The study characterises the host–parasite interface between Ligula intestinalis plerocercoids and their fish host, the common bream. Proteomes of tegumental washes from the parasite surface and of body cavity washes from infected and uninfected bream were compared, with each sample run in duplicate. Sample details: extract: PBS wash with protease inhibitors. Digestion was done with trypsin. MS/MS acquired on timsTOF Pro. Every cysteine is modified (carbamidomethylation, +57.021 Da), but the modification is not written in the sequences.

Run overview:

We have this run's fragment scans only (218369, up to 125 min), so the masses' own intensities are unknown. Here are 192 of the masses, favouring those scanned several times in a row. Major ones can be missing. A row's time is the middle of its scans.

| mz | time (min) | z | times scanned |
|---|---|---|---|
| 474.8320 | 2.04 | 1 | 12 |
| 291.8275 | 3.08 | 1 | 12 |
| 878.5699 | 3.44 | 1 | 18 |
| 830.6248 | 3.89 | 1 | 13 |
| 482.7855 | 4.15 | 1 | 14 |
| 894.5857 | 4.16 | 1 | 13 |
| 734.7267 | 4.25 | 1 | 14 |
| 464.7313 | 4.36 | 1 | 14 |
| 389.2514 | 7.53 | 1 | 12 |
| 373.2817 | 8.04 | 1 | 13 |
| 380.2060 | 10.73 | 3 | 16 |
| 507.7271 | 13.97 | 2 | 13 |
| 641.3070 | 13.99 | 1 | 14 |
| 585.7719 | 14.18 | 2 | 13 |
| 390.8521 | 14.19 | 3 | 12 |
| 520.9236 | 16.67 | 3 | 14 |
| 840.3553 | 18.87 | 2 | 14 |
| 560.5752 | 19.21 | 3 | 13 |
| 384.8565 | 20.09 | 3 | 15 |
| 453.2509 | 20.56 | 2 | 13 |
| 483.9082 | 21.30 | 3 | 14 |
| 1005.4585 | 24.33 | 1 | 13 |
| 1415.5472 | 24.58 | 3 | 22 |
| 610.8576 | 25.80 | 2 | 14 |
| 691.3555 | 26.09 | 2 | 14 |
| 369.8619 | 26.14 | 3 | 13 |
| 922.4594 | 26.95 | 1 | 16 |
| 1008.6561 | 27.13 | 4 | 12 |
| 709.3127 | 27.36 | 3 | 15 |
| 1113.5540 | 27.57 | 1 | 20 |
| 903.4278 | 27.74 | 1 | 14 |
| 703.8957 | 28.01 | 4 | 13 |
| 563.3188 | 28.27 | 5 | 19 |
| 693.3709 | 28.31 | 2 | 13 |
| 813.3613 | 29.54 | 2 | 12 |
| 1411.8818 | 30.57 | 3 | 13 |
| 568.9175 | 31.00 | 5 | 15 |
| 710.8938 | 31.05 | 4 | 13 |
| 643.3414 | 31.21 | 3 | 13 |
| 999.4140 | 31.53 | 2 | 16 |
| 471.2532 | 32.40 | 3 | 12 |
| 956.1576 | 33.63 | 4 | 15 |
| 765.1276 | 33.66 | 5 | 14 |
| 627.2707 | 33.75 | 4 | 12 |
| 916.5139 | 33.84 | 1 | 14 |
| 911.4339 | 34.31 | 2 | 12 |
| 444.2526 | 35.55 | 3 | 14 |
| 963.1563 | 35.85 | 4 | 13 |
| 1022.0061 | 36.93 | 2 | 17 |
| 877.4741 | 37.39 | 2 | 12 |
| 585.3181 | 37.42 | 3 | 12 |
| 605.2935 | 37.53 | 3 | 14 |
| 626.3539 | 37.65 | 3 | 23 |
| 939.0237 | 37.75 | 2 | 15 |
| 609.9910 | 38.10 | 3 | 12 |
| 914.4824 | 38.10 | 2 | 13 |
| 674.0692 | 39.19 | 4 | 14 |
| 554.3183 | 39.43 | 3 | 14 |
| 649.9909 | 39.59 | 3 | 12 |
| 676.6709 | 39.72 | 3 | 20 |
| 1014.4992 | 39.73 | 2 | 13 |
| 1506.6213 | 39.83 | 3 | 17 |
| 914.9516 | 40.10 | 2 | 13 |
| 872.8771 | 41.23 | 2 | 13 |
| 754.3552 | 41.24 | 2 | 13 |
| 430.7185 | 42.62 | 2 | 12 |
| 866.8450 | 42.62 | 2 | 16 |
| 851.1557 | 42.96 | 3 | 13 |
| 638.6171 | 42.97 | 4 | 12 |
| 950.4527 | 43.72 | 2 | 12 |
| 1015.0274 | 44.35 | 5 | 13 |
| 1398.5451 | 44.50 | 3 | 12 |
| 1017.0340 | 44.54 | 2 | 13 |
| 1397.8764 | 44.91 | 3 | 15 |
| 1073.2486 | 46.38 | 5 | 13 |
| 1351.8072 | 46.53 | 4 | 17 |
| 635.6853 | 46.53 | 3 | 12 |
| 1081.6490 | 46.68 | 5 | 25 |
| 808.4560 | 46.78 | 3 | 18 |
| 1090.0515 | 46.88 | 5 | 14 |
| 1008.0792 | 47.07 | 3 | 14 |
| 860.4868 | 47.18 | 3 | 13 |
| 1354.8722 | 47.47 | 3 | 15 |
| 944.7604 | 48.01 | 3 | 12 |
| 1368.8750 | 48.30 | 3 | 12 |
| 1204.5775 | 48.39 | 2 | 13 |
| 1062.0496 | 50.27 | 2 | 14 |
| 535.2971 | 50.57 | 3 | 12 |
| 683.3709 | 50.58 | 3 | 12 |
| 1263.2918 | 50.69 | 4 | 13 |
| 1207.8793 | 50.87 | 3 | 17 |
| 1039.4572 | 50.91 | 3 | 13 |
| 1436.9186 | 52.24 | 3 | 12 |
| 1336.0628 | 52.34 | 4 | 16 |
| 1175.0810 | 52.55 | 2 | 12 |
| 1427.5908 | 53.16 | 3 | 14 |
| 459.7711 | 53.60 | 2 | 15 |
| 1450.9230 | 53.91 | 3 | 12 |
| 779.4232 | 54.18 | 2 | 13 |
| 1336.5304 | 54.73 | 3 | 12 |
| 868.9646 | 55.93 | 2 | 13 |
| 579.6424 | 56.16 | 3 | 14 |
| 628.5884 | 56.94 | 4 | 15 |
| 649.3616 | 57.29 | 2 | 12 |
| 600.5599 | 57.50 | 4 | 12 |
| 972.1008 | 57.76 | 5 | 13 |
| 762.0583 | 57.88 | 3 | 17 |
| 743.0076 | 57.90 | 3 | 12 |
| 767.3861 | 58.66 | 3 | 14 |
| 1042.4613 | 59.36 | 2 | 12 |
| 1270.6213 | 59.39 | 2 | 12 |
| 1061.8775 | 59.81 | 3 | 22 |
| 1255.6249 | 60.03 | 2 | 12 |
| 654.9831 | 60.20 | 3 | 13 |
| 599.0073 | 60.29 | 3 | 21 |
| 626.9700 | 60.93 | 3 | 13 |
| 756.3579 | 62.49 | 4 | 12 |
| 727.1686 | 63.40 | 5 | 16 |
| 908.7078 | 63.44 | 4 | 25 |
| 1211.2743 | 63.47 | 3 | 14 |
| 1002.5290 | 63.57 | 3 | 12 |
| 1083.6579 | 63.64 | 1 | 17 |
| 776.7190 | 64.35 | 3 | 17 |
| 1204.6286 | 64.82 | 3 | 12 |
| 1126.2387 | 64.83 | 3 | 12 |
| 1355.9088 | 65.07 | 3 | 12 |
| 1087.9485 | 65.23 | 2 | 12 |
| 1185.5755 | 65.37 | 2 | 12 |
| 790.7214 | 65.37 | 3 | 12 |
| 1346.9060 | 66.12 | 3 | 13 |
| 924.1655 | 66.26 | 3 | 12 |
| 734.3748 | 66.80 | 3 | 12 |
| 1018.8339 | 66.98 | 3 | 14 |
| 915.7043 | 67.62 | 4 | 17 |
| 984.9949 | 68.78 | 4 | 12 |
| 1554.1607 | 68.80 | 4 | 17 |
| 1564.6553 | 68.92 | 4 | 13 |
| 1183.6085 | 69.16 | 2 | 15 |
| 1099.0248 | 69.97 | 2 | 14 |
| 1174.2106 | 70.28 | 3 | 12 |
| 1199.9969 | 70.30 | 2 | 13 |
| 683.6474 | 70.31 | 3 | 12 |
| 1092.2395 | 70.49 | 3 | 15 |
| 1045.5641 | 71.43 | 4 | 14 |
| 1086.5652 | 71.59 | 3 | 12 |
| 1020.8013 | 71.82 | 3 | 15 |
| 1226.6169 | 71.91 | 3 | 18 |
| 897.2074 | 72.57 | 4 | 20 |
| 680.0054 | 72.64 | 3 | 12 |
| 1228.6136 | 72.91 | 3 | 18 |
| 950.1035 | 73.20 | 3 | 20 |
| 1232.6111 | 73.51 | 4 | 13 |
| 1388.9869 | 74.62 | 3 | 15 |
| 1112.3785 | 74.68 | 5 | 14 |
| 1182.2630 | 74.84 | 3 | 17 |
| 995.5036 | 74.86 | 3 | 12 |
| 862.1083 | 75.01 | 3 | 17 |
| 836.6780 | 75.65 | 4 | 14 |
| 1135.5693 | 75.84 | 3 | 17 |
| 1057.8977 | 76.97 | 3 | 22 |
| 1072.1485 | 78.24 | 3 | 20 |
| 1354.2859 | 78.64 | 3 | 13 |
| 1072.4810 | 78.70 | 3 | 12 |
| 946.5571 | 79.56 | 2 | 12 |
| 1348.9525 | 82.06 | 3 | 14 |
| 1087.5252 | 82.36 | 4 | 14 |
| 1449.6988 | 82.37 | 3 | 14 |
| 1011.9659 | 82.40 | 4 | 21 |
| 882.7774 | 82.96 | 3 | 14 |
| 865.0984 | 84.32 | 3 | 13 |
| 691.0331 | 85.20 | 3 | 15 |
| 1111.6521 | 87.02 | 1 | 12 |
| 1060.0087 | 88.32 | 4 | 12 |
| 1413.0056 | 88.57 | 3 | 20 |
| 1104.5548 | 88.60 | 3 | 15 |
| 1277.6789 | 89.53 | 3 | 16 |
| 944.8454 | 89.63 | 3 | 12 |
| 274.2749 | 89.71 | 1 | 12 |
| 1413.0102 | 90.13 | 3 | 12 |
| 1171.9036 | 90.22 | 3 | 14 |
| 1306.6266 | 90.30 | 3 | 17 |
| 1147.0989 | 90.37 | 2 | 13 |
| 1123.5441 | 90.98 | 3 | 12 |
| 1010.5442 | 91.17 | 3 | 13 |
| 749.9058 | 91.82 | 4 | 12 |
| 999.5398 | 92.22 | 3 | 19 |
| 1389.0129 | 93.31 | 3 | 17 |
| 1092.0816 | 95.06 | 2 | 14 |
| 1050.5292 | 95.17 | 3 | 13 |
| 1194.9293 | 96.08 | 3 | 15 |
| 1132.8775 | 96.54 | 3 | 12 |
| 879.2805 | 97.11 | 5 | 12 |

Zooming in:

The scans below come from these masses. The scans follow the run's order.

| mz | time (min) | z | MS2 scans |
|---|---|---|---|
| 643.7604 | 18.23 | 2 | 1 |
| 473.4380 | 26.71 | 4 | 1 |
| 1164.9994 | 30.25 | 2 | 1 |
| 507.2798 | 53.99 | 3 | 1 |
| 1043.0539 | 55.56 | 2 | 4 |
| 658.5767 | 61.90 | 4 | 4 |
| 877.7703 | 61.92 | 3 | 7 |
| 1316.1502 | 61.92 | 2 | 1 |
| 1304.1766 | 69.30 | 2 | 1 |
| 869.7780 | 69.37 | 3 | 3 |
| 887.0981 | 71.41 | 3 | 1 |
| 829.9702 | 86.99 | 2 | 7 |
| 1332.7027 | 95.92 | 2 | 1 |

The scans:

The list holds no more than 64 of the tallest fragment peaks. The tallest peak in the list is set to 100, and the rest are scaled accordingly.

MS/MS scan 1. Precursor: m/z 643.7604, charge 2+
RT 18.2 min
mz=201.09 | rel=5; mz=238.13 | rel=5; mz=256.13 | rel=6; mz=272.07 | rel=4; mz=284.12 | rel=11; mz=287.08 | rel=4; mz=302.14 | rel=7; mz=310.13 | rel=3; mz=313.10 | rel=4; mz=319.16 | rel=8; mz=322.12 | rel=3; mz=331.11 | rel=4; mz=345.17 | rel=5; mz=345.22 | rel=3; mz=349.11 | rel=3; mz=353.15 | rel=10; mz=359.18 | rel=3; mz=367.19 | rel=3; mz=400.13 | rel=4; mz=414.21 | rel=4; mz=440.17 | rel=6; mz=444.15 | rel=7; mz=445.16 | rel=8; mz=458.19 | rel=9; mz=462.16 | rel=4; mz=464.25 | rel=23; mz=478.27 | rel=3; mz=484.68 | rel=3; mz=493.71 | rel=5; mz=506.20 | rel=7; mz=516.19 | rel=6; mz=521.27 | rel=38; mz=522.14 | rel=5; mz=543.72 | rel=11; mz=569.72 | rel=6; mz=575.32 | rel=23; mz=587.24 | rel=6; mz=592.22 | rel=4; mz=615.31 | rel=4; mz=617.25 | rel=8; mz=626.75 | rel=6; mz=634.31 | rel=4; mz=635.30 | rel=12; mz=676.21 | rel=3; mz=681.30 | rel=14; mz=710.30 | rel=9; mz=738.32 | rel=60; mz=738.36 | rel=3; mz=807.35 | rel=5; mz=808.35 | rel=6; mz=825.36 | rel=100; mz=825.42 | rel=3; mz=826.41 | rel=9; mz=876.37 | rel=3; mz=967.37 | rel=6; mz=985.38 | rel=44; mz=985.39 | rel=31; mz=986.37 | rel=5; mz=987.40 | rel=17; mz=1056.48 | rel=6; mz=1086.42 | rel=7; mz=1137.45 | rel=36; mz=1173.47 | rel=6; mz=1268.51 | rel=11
Fragment ions: 367.19 [y_3 +GYK], 464.25 [y_4 +P], 521.27 [y_5 +G], 681.30 [y_6 +C], 738.32 [y_7 +G], 825.36 [y_8 +S], 985.39 [y_9 +C], 1086.42 [y_10 +T], 543.72 [y_10++], 1173.47 [y_11 +S], 587.24 [y_11++], 201.09 [b_2 +[Acetyl]-AS], 302.14 [b_3 +T], 462.16 [b_4 +C], 807.35 [y_8-H2O], 967.37 [y_9-H2O], 484.68 [y_9-NH3++], 284.12 [b_3-H2O], 444.15 [b_4-H2O]
Top candidate: [Acetyl]-ASTCSGCGPGYK (prob. 99%)

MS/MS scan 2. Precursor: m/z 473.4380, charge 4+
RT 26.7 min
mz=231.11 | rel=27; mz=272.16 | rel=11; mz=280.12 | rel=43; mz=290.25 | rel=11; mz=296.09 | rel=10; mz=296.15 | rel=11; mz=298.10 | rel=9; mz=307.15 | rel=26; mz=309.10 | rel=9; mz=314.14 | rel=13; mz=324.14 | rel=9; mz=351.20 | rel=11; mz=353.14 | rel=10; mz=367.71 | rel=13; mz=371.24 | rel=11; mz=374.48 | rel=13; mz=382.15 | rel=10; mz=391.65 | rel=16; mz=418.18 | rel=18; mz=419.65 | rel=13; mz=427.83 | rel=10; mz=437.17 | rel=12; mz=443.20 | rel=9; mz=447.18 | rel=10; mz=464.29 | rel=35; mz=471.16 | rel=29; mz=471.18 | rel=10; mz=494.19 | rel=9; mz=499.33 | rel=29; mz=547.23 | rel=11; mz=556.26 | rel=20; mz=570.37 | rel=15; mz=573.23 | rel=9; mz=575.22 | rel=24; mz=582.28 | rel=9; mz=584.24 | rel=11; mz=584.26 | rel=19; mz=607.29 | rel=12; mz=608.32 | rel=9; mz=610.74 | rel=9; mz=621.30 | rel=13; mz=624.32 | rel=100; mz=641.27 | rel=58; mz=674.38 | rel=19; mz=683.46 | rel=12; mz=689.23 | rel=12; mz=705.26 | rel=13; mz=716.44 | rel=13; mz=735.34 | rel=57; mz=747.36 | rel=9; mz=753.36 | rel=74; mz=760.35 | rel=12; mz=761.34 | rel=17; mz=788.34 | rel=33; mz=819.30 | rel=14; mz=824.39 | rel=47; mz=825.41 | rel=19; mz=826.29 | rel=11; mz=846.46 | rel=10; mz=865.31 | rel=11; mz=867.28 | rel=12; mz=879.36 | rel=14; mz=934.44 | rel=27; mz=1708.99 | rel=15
Fragment ions: 307.15 [y_2 +CK], 582.28 [y_4 +FQ], 879.36 [y_6 +HC], 324.14 [b_2 +HW], 231.11 [b_3++ +H], 705.26 [b_5 +ED], 353.14 [b_5++], 865.31 [b_6 +C], 575.22 [b_8++ +FH], 418.18 [y_3-NH3], 443.20 [b_3-H2O], 296.15 [a_2]
Top candidate: HWHEDCFHCFQCK (prob. 90%)

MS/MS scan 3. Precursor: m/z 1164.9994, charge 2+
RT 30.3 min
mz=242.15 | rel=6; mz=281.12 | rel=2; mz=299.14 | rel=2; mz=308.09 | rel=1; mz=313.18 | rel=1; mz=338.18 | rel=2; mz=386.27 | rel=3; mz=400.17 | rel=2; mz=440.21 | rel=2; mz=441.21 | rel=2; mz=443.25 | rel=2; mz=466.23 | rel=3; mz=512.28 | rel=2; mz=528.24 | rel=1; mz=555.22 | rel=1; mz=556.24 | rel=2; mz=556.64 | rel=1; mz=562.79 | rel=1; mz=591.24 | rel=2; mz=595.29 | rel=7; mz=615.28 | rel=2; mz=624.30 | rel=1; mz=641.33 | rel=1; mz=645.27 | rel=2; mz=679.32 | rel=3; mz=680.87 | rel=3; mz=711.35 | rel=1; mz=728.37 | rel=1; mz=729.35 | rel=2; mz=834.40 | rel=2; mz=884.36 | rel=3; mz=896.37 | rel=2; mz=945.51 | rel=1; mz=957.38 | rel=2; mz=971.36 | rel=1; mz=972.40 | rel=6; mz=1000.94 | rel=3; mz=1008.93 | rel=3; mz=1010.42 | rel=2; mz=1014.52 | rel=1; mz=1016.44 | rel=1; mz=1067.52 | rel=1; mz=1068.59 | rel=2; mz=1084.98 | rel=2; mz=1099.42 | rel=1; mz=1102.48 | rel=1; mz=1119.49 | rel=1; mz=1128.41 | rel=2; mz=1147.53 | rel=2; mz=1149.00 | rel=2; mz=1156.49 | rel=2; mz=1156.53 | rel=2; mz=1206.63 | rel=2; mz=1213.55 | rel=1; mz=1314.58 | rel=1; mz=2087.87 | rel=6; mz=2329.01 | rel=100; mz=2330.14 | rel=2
Fragment ions: 338.18 [y_2 +YR], 466.23 [y_3 +Q], 595.29 [y_4 +E], 884.36 [y_6 +EC], 1008.93 [y_16++], 2087.87 [y_17 +A], 313.18 [b_3 +LQA], 512.28 [b_5 +AQ], 641.33 [b_6 +E], 728.37 [b_7 +S], 1016.44 [b_9 +QC], 624.30 [b_6-NH3], 1213.55 [b_11-NH3], 1156.49 [precursor-NH3++], 2329.01 [precursor]
Top candidate: LQAAQESQCTLQSECEQYR (prob. 99%)

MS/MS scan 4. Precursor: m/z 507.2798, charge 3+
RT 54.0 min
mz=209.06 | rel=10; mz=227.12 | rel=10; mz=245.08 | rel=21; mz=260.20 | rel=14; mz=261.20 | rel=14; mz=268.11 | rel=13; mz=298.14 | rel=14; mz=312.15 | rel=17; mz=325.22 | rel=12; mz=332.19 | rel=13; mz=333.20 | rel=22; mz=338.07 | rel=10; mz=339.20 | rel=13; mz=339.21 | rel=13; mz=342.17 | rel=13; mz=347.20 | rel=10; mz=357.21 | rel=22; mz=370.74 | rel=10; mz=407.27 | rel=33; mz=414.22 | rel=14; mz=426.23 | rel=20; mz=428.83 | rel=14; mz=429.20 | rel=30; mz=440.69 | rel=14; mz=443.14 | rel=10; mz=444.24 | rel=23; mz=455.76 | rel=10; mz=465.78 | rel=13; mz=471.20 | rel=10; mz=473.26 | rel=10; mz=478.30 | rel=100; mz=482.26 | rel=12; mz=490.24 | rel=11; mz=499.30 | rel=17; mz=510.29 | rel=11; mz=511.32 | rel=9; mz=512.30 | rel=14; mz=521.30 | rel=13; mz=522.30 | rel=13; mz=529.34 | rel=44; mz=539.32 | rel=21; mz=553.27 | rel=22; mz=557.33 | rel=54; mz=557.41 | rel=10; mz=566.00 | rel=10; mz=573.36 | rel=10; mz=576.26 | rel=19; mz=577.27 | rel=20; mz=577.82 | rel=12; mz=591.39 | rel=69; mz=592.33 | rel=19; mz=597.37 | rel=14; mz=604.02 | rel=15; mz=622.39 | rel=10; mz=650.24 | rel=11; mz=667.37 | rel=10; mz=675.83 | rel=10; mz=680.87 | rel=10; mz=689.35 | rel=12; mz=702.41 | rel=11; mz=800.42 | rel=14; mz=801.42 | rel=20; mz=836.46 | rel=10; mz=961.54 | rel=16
Fragment ions: 260.20 [y_2 +LK], 407.27 [y_3 +F], 478.30 [y_4 +A], 591.39 [y_5 +L], 482.26 [y_8++ +QDE], 357.21 [b_3 +KVE], 444.24 [b_4 +S], 557.33 [b_5 +L], 800.42 [b_7 +QD], 702.41 [y_6-H2O], 473.26 [y_8-H2O++], 339.20 [b_3-H2O], 426.23 [b_4-H2O], 539.32 [b_5-H2O], 667.37 [b_6-H2O], 529.34 [a_5], 332.19 [internal LAF], 429.20 [internal DELA]
Top candidate: KVESLQDELAFLK (prob. 99%)

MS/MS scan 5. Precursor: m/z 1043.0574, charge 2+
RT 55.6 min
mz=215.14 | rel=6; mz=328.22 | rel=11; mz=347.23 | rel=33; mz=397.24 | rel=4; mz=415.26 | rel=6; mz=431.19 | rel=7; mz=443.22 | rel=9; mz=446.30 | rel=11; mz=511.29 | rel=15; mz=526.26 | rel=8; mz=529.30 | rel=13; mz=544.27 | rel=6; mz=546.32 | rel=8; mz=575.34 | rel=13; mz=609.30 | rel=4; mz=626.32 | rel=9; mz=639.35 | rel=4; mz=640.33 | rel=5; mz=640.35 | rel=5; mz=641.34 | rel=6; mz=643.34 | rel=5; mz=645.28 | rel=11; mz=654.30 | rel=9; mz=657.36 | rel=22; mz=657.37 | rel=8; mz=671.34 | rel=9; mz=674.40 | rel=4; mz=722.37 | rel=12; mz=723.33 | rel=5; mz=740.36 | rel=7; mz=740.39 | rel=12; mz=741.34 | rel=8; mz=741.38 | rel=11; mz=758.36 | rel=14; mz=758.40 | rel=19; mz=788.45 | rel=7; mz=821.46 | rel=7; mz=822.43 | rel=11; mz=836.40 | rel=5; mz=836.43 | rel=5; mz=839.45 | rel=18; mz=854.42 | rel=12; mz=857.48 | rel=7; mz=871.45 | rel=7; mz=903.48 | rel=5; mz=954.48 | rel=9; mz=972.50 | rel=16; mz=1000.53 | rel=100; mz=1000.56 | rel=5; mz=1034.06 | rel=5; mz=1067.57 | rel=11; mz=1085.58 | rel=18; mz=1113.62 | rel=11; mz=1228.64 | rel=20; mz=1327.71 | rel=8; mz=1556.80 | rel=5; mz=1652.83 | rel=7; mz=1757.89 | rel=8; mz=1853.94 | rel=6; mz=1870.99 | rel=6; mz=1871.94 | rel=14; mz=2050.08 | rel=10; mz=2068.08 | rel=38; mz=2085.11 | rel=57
Fragment ions: 347.23 [y_3 +SLK], 446.30 [y_4 +V], 575.34 [y_5 +T[Formyl]], 674.40 [y_6 +V], 788.45 [y_7 +N], 903.48 [y_8 +D], 1000.53 [y_9 +P], 1113.62 [y_10 +I], 1228.64 [y_11 +D], 1327.71 [y_12 +V], 1556.80 [y_14 +QT], 1757.89 [y_16 +SN], 1870.99 [y_17 +L], 215.14 [b_2 +TI], 328.22 [b_3 +L], 529.30 [b_5 +SN], 657.36 [b_6 +Q], 758.40 [b_7 +T], 857.48 [b_8 +V], 972.50 [b_9 +D], 1085.58 [b_10 +I], 657.37 [y_6-NH3], 1652.83 [y_15-H2O], 1853.94 [y_17-NH3], 397.24 [b_4-H2O], 511.29 [b_5-H2O], 639.35 [b_6-H2O], 640.33 [b_6-NH3], 740.39 [b_7-H2O], 741.38 [b_7-NH3], 839.45 [b_8-H2O], 954.48 [b_9-H2O], 1067.57 [b_10-H2O], 1034.06 [precursor-H2O++], 2085.11 [precursor], 431.19 [internal SNQT], 443.22 [internal LSNQ]
Top candidate: TILSNQTVDIPDNVT[Formyl]VSLK (prob. 90%)

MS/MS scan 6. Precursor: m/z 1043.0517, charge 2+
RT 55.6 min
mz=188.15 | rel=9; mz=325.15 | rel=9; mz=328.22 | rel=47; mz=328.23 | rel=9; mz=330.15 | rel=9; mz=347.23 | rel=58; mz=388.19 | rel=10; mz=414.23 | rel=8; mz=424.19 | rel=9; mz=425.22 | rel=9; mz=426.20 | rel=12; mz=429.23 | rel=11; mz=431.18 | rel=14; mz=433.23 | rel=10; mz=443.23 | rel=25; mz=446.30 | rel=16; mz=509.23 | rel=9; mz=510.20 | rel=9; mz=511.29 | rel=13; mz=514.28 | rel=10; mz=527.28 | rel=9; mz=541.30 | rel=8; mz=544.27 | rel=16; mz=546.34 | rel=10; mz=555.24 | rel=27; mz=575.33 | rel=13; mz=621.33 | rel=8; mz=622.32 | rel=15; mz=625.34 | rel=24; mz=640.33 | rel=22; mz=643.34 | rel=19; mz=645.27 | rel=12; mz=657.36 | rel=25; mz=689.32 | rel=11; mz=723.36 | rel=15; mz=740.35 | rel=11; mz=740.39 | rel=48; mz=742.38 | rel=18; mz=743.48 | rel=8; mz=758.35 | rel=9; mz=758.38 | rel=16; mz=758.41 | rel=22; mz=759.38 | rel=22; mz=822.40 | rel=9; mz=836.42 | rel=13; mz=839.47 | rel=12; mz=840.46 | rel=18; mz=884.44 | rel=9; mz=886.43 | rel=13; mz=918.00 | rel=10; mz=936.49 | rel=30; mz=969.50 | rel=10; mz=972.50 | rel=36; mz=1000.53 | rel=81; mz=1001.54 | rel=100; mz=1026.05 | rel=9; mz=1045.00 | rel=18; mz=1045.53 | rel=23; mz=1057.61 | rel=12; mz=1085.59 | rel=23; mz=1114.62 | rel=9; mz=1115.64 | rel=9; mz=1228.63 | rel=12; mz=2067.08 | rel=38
The same precursor as scan 5 and at about the same time. The peaks in common include that scan's b_7, b_9, b_10, y_3, y_4, y_5, y_9 and y_11.
Fragment ions: 347.23 [y_3 +SLK], 446.30 [y_4 +V], 575.33 [y_5 +T[Formyl]], 1000.53 [y_9], 1228.63 [y_11 +DI], 328.22 [b_3 +TIL], 657.36 [b_6 +SNQ], 758.41 [b_7 +T], 972.50 [b_9 +VD], 1085.59 [b_10 +I], 511.29 [b_5-H2O], 640.33 [b_6-NH3], 740.39 [b_7-H2O], 839.47 [b_8-H2O], 840.46 [b_8-NH3], 426.20 [internal PDNV], 429.23 [internal TVDI], 443.23 [internal LSNQ], 555.24 [internal PDNVT[Formyl]]
Top candidate: TILSNQTVDIPDNVT[Formyl]VSLK (prob. 80%) / TILSNQTVDIPDNVTVSLK[Formyl] (prob. 5%)

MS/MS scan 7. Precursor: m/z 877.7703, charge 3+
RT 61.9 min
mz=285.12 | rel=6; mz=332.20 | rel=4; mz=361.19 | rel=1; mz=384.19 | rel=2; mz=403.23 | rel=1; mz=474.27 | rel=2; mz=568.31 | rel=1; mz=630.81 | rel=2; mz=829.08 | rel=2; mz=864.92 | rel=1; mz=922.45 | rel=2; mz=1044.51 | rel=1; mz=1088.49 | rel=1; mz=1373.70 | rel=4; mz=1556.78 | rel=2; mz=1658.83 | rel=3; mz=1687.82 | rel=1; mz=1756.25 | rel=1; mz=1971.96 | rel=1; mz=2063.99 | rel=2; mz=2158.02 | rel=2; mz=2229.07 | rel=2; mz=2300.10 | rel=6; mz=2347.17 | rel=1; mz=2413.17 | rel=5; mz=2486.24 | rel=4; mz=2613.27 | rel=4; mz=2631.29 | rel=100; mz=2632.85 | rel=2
Fragment ions: 285.12 [y_2 +HE], 384.19 [y_3 +V], 568.31 [y_5 +AL], 1088.49 [y_9], 1556.78 [y_14], 864.92 [y_16++ +GD], 922.45 [y_17++ +D], 1971.96 [y_18 +K], 2158.02 [y_20 +AD], 2229.07 [y_21 +A], 2300.10 [y_22 +A], 2413.17 [y_23 +L], 332.20 [b_3 +AFL], 403.23 [b_4 +A], 474.27 [b_5 +A], 630.81 [b_13++], 1373.70 [b_14 +I], 1658.83 [b_17 +GID], 2063.99 [b_20 +EFE], 2347.17 [b_23 +ALV], 2631.29 [precursor]
Top candidate: AFLAAADKDGDGKIGIDEFEALVHE (prob. 99%)

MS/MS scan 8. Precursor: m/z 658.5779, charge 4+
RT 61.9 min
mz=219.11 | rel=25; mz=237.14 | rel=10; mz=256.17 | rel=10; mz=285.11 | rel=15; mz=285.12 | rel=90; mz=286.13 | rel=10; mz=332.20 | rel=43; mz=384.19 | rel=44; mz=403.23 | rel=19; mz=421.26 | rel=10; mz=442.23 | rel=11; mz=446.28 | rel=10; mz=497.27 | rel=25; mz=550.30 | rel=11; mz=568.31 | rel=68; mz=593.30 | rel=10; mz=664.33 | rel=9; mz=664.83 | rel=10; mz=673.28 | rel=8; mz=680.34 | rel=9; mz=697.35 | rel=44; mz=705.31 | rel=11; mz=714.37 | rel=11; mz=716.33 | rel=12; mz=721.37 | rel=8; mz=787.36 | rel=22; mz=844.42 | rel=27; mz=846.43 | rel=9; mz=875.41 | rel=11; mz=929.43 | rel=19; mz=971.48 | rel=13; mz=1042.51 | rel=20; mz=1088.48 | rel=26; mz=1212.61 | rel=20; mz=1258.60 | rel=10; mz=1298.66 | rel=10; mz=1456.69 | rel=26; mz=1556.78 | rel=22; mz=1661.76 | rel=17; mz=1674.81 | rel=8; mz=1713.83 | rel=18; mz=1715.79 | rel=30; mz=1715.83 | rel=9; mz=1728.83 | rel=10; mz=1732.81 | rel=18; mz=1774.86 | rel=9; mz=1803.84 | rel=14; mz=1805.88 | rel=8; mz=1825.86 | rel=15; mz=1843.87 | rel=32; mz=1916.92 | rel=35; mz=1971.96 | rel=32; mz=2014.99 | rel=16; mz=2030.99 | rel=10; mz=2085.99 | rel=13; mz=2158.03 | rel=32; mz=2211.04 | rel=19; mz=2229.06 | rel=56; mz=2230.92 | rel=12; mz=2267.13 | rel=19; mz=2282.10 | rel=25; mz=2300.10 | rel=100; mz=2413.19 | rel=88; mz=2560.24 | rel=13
Same neutral mass as scan 7, in a different charge state and at about the same time. Shared peaks include scan 7's y_5, y_9, y_14, y_18, y_20, y_21, y_22 and y_23.
Fragment ions: 285.12 [y_2 +HE], 384.19 [y_3 +V], 497.27 [y_4 +L], 568.31 [y_5 +A], 697.35 [y_6 +E], 844.42 [y_7 +F], 1088.48 [y_9 +DE], 1258.60 [y_11 +GI], 1556.78 [y_14 +GKI], 1728.83 [y_16 +GD], 1843.87 [y_17 +D], 1971.96 [y_18 +K], 2158.03 [y_20 +AD], 2229.06 [y_21 +A], 2300.10 [y_22 +A], 2413.19 [y_23 +L], 2560.24 [y_24 +F], 219.11 [b_2 +AF], 332.20 [b_3 +L], 403.23 [b_4 +A], 550.30 [y_5-H2O], 1825.86 [y_17-H2O], 2211.04 [y_21-H2O], 2282.10 [y_22-H2O], 1916.92 [b_19-H2O], 237.14 [internal VH], 256.17 [internal LAA], 421.26 [internal ALVH]
Top candidate: AFLAAADKDGDGKIGIDEFEALVHE (prob. 99%)

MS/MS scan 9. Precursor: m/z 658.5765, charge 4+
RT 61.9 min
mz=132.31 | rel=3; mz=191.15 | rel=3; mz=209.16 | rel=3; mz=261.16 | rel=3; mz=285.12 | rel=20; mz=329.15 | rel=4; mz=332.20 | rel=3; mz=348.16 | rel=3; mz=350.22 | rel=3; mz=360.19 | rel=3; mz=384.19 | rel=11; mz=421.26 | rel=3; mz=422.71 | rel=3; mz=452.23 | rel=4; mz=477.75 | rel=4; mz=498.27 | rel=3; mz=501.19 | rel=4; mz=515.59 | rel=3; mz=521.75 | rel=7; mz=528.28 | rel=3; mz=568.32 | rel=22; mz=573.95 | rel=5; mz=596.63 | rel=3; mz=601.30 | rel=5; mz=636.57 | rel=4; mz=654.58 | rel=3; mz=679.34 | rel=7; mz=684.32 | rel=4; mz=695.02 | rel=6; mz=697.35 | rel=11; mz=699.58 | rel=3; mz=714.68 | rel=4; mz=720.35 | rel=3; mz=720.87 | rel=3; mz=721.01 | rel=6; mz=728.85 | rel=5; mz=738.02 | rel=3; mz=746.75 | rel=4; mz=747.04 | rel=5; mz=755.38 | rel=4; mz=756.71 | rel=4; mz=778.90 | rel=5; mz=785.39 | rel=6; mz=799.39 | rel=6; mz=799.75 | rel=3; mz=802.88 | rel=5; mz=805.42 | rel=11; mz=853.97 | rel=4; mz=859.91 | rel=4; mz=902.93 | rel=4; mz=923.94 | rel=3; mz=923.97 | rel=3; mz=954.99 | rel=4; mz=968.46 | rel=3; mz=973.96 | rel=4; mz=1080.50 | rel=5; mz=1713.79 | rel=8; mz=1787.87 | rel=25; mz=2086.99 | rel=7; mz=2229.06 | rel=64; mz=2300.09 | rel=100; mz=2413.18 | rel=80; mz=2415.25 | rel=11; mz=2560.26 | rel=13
Same precursor as scan 8 and at about the same time. Shared peaks include that scan's y_2, y_3, y_5, y_6, y_21, y_22, y_23 and y_24.
Fragment ions: 285.12 [y_2 +HE], 384.19 [y_3 +V], 568.32 [y_5 +AL], 697.35 [y_6 +E], 422.71 [y_7++ +F], 601.30 [y_10++ +IDE], 778.90 [y_14++], 2086.99 [y_19], 2229.06 [y_21 +AA], 2300.09 [y_22 +A], 2413.18 [y_23 +L], 2560.26 [y_24 +F], 332.20 [b_3 +AFL], 452.23 [b_9++], 1787.87 [b_18], 596.63 [b_18+++], 679.34 [y_6-H2O], 348.16 [internal FEA], 350.22 [internal LVH]
Top candidate: AFLAAADKDGDGKIGIDEFEALVHE (prob. 99%)

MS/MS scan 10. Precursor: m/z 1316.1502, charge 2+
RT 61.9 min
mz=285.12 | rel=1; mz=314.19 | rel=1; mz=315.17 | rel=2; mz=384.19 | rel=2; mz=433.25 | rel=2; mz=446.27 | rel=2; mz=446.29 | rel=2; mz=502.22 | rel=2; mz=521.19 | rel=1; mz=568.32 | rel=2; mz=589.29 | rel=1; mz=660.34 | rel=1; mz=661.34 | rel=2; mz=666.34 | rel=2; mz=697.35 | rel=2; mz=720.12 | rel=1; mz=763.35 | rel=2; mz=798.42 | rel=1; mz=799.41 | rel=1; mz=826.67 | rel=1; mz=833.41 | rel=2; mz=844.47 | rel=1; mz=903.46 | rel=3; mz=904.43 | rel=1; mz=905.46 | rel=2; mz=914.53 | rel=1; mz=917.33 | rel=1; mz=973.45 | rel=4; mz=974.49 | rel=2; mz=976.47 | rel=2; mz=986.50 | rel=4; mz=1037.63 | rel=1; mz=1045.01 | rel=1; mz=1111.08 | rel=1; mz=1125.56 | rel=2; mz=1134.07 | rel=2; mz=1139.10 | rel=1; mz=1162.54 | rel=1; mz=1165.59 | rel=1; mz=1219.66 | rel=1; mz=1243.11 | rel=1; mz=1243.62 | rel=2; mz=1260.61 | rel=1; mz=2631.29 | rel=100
The same neutral mass as scan 7, in a different charge state and at about the same time. The peaks in common include that scan's y_2, y_3 and y_5.
Fragment ions: 285.12 [y_2 +HE], 384.19 [y_3 +V], 568.32 [y_5 +AL], 697.35 [y_6 +E], 973.45 [y_8 +EF], 986.50 [y_18++], 660.34 [b_7], 903.46 [b_9 +KD], 1260.61 [b_13], 314.19 [b_3-H2O], 1165.59 [b_23-NH3++], 2631.29 [precursor]
Top candidate: AFLAAADKDGDGKIGIDEFEALVHE (prob. 90%)

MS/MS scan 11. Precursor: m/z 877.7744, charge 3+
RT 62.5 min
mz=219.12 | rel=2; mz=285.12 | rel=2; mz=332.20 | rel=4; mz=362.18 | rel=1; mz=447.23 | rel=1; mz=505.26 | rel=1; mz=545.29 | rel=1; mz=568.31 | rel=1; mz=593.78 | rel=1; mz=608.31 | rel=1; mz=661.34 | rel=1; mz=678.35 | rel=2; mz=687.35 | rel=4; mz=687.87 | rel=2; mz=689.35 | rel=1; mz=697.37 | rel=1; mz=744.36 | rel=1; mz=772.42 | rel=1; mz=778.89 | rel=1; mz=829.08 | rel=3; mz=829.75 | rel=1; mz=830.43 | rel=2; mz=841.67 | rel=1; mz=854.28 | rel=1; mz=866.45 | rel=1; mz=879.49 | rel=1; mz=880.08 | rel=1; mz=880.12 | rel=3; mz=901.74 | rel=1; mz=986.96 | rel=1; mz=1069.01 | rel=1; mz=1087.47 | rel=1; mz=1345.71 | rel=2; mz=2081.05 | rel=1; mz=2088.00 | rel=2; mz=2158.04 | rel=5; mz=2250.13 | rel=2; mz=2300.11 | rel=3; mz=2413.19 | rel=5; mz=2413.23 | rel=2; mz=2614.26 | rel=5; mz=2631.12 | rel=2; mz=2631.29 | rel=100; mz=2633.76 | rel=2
Same precursor as scan 7. Shared peaks include scan 7's b_3, y_2, y_5, y_20, y_22 and y_23.
Fragment ions: 285.12 [y_2 +HE], 568.31 [y_5 +ALV], 778.89 [y_14++], 2158.04 [y_20], 2300.11 [y_22 +AA], 2413.19 [y_23 +L], 332.20 [b_3 +AFL], 687.35 [b_14++], 772.42 [b_16++ +GI], 678.35 [b_14-H2O++], 2631.29 [precursor]
Top candidate: AFLAAADKDGDGKIGIDEFEALVHE (prob. 90%)

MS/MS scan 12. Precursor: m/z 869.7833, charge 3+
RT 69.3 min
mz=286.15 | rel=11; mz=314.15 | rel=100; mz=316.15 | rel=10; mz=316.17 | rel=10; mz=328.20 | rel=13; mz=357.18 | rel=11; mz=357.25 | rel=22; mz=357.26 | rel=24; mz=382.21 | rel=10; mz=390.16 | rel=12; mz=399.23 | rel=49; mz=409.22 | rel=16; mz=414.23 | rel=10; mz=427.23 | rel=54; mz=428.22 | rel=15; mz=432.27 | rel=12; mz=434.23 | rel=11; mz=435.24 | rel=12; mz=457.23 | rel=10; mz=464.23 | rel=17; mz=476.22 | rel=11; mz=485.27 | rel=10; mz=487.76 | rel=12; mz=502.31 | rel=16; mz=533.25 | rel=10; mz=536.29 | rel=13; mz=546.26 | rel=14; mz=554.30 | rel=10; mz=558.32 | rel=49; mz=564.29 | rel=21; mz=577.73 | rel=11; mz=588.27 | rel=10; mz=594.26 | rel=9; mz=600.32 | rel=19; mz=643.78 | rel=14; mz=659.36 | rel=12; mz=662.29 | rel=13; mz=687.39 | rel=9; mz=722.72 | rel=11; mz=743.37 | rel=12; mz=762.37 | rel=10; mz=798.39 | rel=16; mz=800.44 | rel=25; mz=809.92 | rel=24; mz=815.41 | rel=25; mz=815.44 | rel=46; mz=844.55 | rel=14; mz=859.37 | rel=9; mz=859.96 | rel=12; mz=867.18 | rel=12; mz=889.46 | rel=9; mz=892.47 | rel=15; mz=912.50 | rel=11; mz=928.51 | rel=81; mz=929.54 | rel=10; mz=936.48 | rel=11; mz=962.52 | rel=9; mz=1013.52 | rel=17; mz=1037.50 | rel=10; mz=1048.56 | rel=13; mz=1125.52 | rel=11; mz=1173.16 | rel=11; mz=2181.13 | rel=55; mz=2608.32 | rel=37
Fragment ions: 357.25 [y_3 +PIK], 558.32 [y_6 +GGS], 815.44 [y_8 +QE], 928.51 [y_9 +I], 859.96 [y_17++], 2181.13 [y_21], 314.15 [b_5], 427.23 [b_6 +I], 889.46 [b_10], 798.39 [y_8-NH3], 800.44 [y_16-H2O++], 409.22 [b_6-H2O], 286.15 [a_5], 399.23 [a_6], 316.17 [internal PAF], 357.18 [internal TPTG]
Top candidate: AGGAGIPAFFTPTGYGTLIQEGGSPIK (prob. 90%)

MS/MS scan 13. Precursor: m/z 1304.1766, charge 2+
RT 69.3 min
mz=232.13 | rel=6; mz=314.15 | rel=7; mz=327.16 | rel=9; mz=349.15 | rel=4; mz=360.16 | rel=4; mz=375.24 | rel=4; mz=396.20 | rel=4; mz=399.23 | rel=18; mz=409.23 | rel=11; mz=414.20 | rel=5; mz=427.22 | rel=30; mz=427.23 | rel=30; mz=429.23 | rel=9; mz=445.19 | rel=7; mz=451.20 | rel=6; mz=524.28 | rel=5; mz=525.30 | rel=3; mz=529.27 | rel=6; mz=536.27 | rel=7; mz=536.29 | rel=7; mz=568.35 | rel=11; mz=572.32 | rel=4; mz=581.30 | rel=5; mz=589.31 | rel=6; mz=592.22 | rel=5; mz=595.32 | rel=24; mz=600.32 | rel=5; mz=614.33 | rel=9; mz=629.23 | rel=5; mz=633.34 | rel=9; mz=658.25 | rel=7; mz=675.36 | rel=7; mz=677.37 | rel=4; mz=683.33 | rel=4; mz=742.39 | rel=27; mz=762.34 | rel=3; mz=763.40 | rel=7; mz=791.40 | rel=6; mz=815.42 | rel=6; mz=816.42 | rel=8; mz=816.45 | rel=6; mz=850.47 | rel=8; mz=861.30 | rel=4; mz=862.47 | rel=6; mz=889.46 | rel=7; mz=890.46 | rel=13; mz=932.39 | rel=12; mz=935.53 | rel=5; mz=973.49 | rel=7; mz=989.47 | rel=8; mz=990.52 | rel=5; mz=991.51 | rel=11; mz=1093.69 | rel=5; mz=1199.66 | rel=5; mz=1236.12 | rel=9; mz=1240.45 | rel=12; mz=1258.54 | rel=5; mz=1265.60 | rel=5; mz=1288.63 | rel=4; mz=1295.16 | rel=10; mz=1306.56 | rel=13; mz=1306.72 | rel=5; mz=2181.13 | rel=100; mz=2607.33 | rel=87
Same neutral mass as scan 12, at another charge and at about the same time. Recurring here: that scan's b_5, b_6, b_10, y_8 and y_21.
Fragment ions: 815.42 [y_8], 1199.66 [y_12], 2181.13 [y_21], 314.15 [b_5], 427.23 [b_6 +I], 524.28 [b_7 +P], 595.32 [b_8 +A], 742.39 [b_9 +F], 889.46 [b_10 +F], 990.52 [b_11 +T], 1295.16 [precursor-H2O++], 2607.33 [precursor]
Top candidate: AGGAGIPAFFTPTGYGTLIQEGGSPIK (prob. 90%)

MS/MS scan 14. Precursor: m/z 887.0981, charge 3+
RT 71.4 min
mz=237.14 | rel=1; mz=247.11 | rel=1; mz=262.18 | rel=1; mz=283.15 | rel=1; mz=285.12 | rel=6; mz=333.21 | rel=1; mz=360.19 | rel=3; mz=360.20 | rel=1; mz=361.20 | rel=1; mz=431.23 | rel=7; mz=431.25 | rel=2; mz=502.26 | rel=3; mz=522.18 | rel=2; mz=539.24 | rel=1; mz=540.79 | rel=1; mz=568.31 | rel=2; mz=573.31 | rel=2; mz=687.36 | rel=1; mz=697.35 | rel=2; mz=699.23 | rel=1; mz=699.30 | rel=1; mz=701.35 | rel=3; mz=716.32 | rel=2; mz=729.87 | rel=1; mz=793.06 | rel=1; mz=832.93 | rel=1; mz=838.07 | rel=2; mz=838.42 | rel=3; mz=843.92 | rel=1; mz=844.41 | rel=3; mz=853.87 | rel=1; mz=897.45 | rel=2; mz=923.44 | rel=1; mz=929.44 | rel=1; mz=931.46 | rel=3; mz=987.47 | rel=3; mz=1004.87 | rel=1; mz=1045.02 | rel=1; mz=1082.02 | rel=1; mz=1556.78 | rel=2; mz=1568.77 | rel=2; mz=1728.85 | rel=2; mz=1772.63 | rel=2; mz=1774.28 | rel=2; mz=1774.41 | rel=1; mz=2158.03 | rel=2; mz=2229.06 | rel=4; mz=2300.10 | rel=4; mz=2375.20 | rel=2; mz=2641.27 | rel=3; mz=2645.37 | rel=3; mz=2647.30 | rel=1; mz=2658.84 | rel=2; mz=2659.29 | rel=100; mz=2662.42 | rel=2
Against scan 11, the neutral mass is about 27.97 Da heavier. Shared peaks include scan 11's y_2, y_5, y_20 and y_22. Moved by the same mass, divided by the ion's charge: that scan's b_14++ to 701.35.
Fragment ions: 285.12 [y_2 +HE], 568.31 [y_5 +ALV], 697.35 [y_6 +E], 844.41 [y_7 +F], 1556.78 [y_14], 1728.85 [y_16 +GD], 2158.03 [y_20], 2229.06 [y_21 +A], 2300.10 [y_22 +A], 247.11 [b_2 +[Formyl]-AF], 360.19 [b_3 +L], 431.23 [b_4 +A], 502.26 [b_5 +A], 573.31 [b_6 +A], 931.46 [b_9 +DKD], 701.35 [b_14++], 729.87 [b_15++ +G], 843.92 [b_17++ +ID], 1082.02 [b_21++], 2375.20 [b_23 +LV], 2659.29 [precursor]
Top candidate: [Formyl]-AFLAAADKDGDGKIGIDEFEALVHE (prob. 85%) / another sequence or form (prob. 15%)

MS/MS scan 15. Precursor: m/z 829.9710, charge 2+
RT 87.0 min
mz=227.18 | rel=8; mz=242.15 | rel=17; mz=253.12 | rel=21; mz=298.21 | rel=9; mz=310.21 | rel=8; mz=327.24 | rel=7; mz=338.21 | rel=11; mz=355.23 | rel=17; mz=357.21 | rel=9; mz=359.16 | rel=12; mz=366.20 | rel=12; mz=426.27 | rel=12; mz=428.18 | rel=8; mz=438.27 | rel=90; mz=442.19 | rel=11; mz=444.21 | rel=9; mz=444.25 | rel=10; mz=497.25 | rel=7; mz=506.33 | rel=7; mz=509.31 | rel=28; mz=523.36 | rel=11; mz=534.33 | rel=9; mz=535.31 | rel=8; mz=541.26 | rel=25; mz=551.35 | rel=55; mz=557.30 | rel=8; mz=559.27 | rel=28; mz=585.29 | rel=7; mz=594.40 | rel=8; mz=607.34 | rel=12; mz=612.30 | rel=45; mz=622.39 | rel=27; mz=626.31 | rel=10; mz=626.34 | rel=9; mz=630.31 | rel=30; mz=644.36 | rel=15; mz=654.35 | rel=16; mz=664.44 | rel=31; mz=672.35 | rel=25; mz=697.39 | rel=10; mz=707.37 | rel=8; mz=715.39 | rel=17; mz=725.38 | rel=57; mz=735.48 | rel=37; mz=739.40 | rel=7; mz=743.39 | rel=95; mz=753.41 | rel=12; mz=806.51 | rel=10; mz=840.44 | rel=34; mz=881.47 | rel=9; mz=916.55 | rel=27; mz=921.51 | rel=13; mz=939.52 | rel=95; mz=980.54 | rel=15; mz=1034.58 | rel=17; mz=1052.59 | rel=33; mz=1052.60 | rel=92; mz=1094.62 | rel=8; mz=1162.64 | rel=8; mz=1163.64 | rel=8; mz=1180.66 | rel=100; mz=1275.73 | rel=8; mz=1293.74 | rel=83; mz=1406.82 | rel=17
Fragment ions: 253.12 [y_2 +AY], 366.20 [y_3 +L], 607.34 [y_5 +QI], 357.21 [b_4], 1052.60 [b_11], 1180.66 [b_12 +Q], 1293.74 [b_13 +I], 1406.82 [b_14 +L], 739.40 [b_8-H2O], 1034.58 [b_11-H2O], 1162.64 [b_12-H2O], 1163.64 [b_12-NH3], 1275.73 [b_13-H2O], 298.21 [internal ILA], 355.23 [internal QIL], 426.27 [internal QILA]
Top candidate: LSVGADLTPVVQILAY (prob. 75%) / another sequence or form (prob. 25%)

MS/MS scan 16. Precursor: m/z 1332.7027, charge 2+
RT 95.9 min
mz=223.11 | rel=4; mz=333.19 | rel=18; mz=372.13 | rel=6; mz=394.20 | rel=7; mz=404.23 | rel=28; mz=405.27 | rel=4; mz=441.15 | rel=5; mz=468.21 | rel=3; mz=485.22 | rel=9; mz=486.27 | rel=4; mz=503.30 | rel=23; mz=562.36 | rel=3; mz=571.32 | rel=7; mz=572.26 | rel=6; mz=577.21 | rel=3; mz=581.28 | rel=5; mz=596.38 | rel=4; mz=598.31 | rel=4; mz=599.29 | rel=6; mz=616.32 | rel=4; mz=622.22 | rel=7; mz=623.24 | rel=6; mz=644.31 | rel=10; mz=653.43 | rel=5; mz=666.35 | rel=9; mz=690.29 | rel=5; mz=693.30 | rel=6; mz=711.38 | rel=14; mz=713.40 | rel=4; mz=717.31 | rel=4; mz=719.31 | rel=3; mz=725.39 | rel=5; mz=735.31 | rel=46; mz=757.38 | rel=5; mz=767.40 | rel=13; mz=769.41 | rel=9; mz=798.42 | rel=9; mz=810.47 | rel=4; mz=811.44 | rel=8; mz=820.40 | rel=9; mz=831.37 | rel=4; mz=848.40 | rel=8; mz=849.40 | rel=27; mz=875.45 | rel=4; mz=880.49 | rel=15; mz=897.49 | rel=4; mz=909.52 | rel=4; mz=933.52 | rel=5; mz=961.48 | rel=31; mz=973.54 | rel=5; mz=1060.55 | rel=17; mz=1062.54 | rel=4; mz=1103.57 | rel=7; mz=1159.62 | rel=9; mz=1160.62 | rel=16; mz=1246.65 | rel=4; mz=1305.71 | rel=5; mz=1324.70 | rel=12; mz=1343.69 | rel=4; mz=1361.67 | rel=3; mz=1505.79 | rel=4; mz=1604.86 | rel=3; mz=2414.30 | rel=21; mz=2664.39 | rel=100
Fragment ions: 333.19 [y_2 +WK], 404.23 [y_3 +A], 503.30 [y_4 +V], 666.35 [y_5 +Y], 767.40 [y_6 +T], 880.49 [y_7 +L], 1505.79 [y_13], 1604.86 [y_14 +V], 2414.30 [y_21], 622.22 [b_5], 735.31 [b_6 +I], 848.40 [b_7 +L], 961.48 [b_8 +L], 1060.55 [b_9 +V], 1159.62 [b_10 +V], 1246.65 [b_11 +S], 486.27 [y_4-NH3], 717.31 [b_6-H2O], 831.37 [b_7-NH3], 1343.69 [b_12-NH3], 223.11 [a_2], 820.40 [a_7], 2664.39 [precursor], 372.13 [internal PNC], 485.22 [internal PNCI], 711.38 [internal PNCILL]
Top candidate: YSPNCILLVVSNPVDILTYVAWK (prob. 99%)

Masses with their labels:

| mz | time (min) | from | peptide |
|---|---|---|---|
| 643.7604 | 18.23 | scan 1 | [Acetyl]-ASTCSGCGPGYK |
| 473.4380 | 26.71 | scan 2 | HWHEDCFHCFQCK |
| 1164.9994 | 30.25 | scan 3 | LQAAQESQCTLQSECEQYR |
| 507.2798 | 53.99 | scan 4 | KVESLQDELAFLK |
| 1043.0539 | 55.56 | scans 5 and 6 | TILSNQTVDIPDNVT[Formyl]VSLK |
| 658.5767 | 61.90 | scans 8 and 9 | AFLAAADKDGDGKIGIDEFEALVHE |
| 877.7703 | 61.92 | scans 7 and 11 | AFLAAADKDGDGKIGIDEFEALVHE |
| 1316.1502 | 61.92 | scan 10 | AFLAAADKDGDGKIGIDEFEALVHE |
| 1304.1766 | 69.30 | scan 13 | AGGAGIPAFFTPTGYGTLIQEGGSPIK |
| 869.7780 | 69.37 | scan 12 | AGGAGIPAFFTPTGYGTLIQEGGSPIK |
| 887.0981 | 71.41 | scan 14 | [Formyl]-AFLAAADKDGDGKIGIDEFEALVHE |
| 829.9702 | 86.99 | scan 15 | LSVGADLTPVVQILAY (uncertain) |
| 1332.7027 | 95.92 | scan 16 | YSPNCILLVVSNPVDILTYVAWK |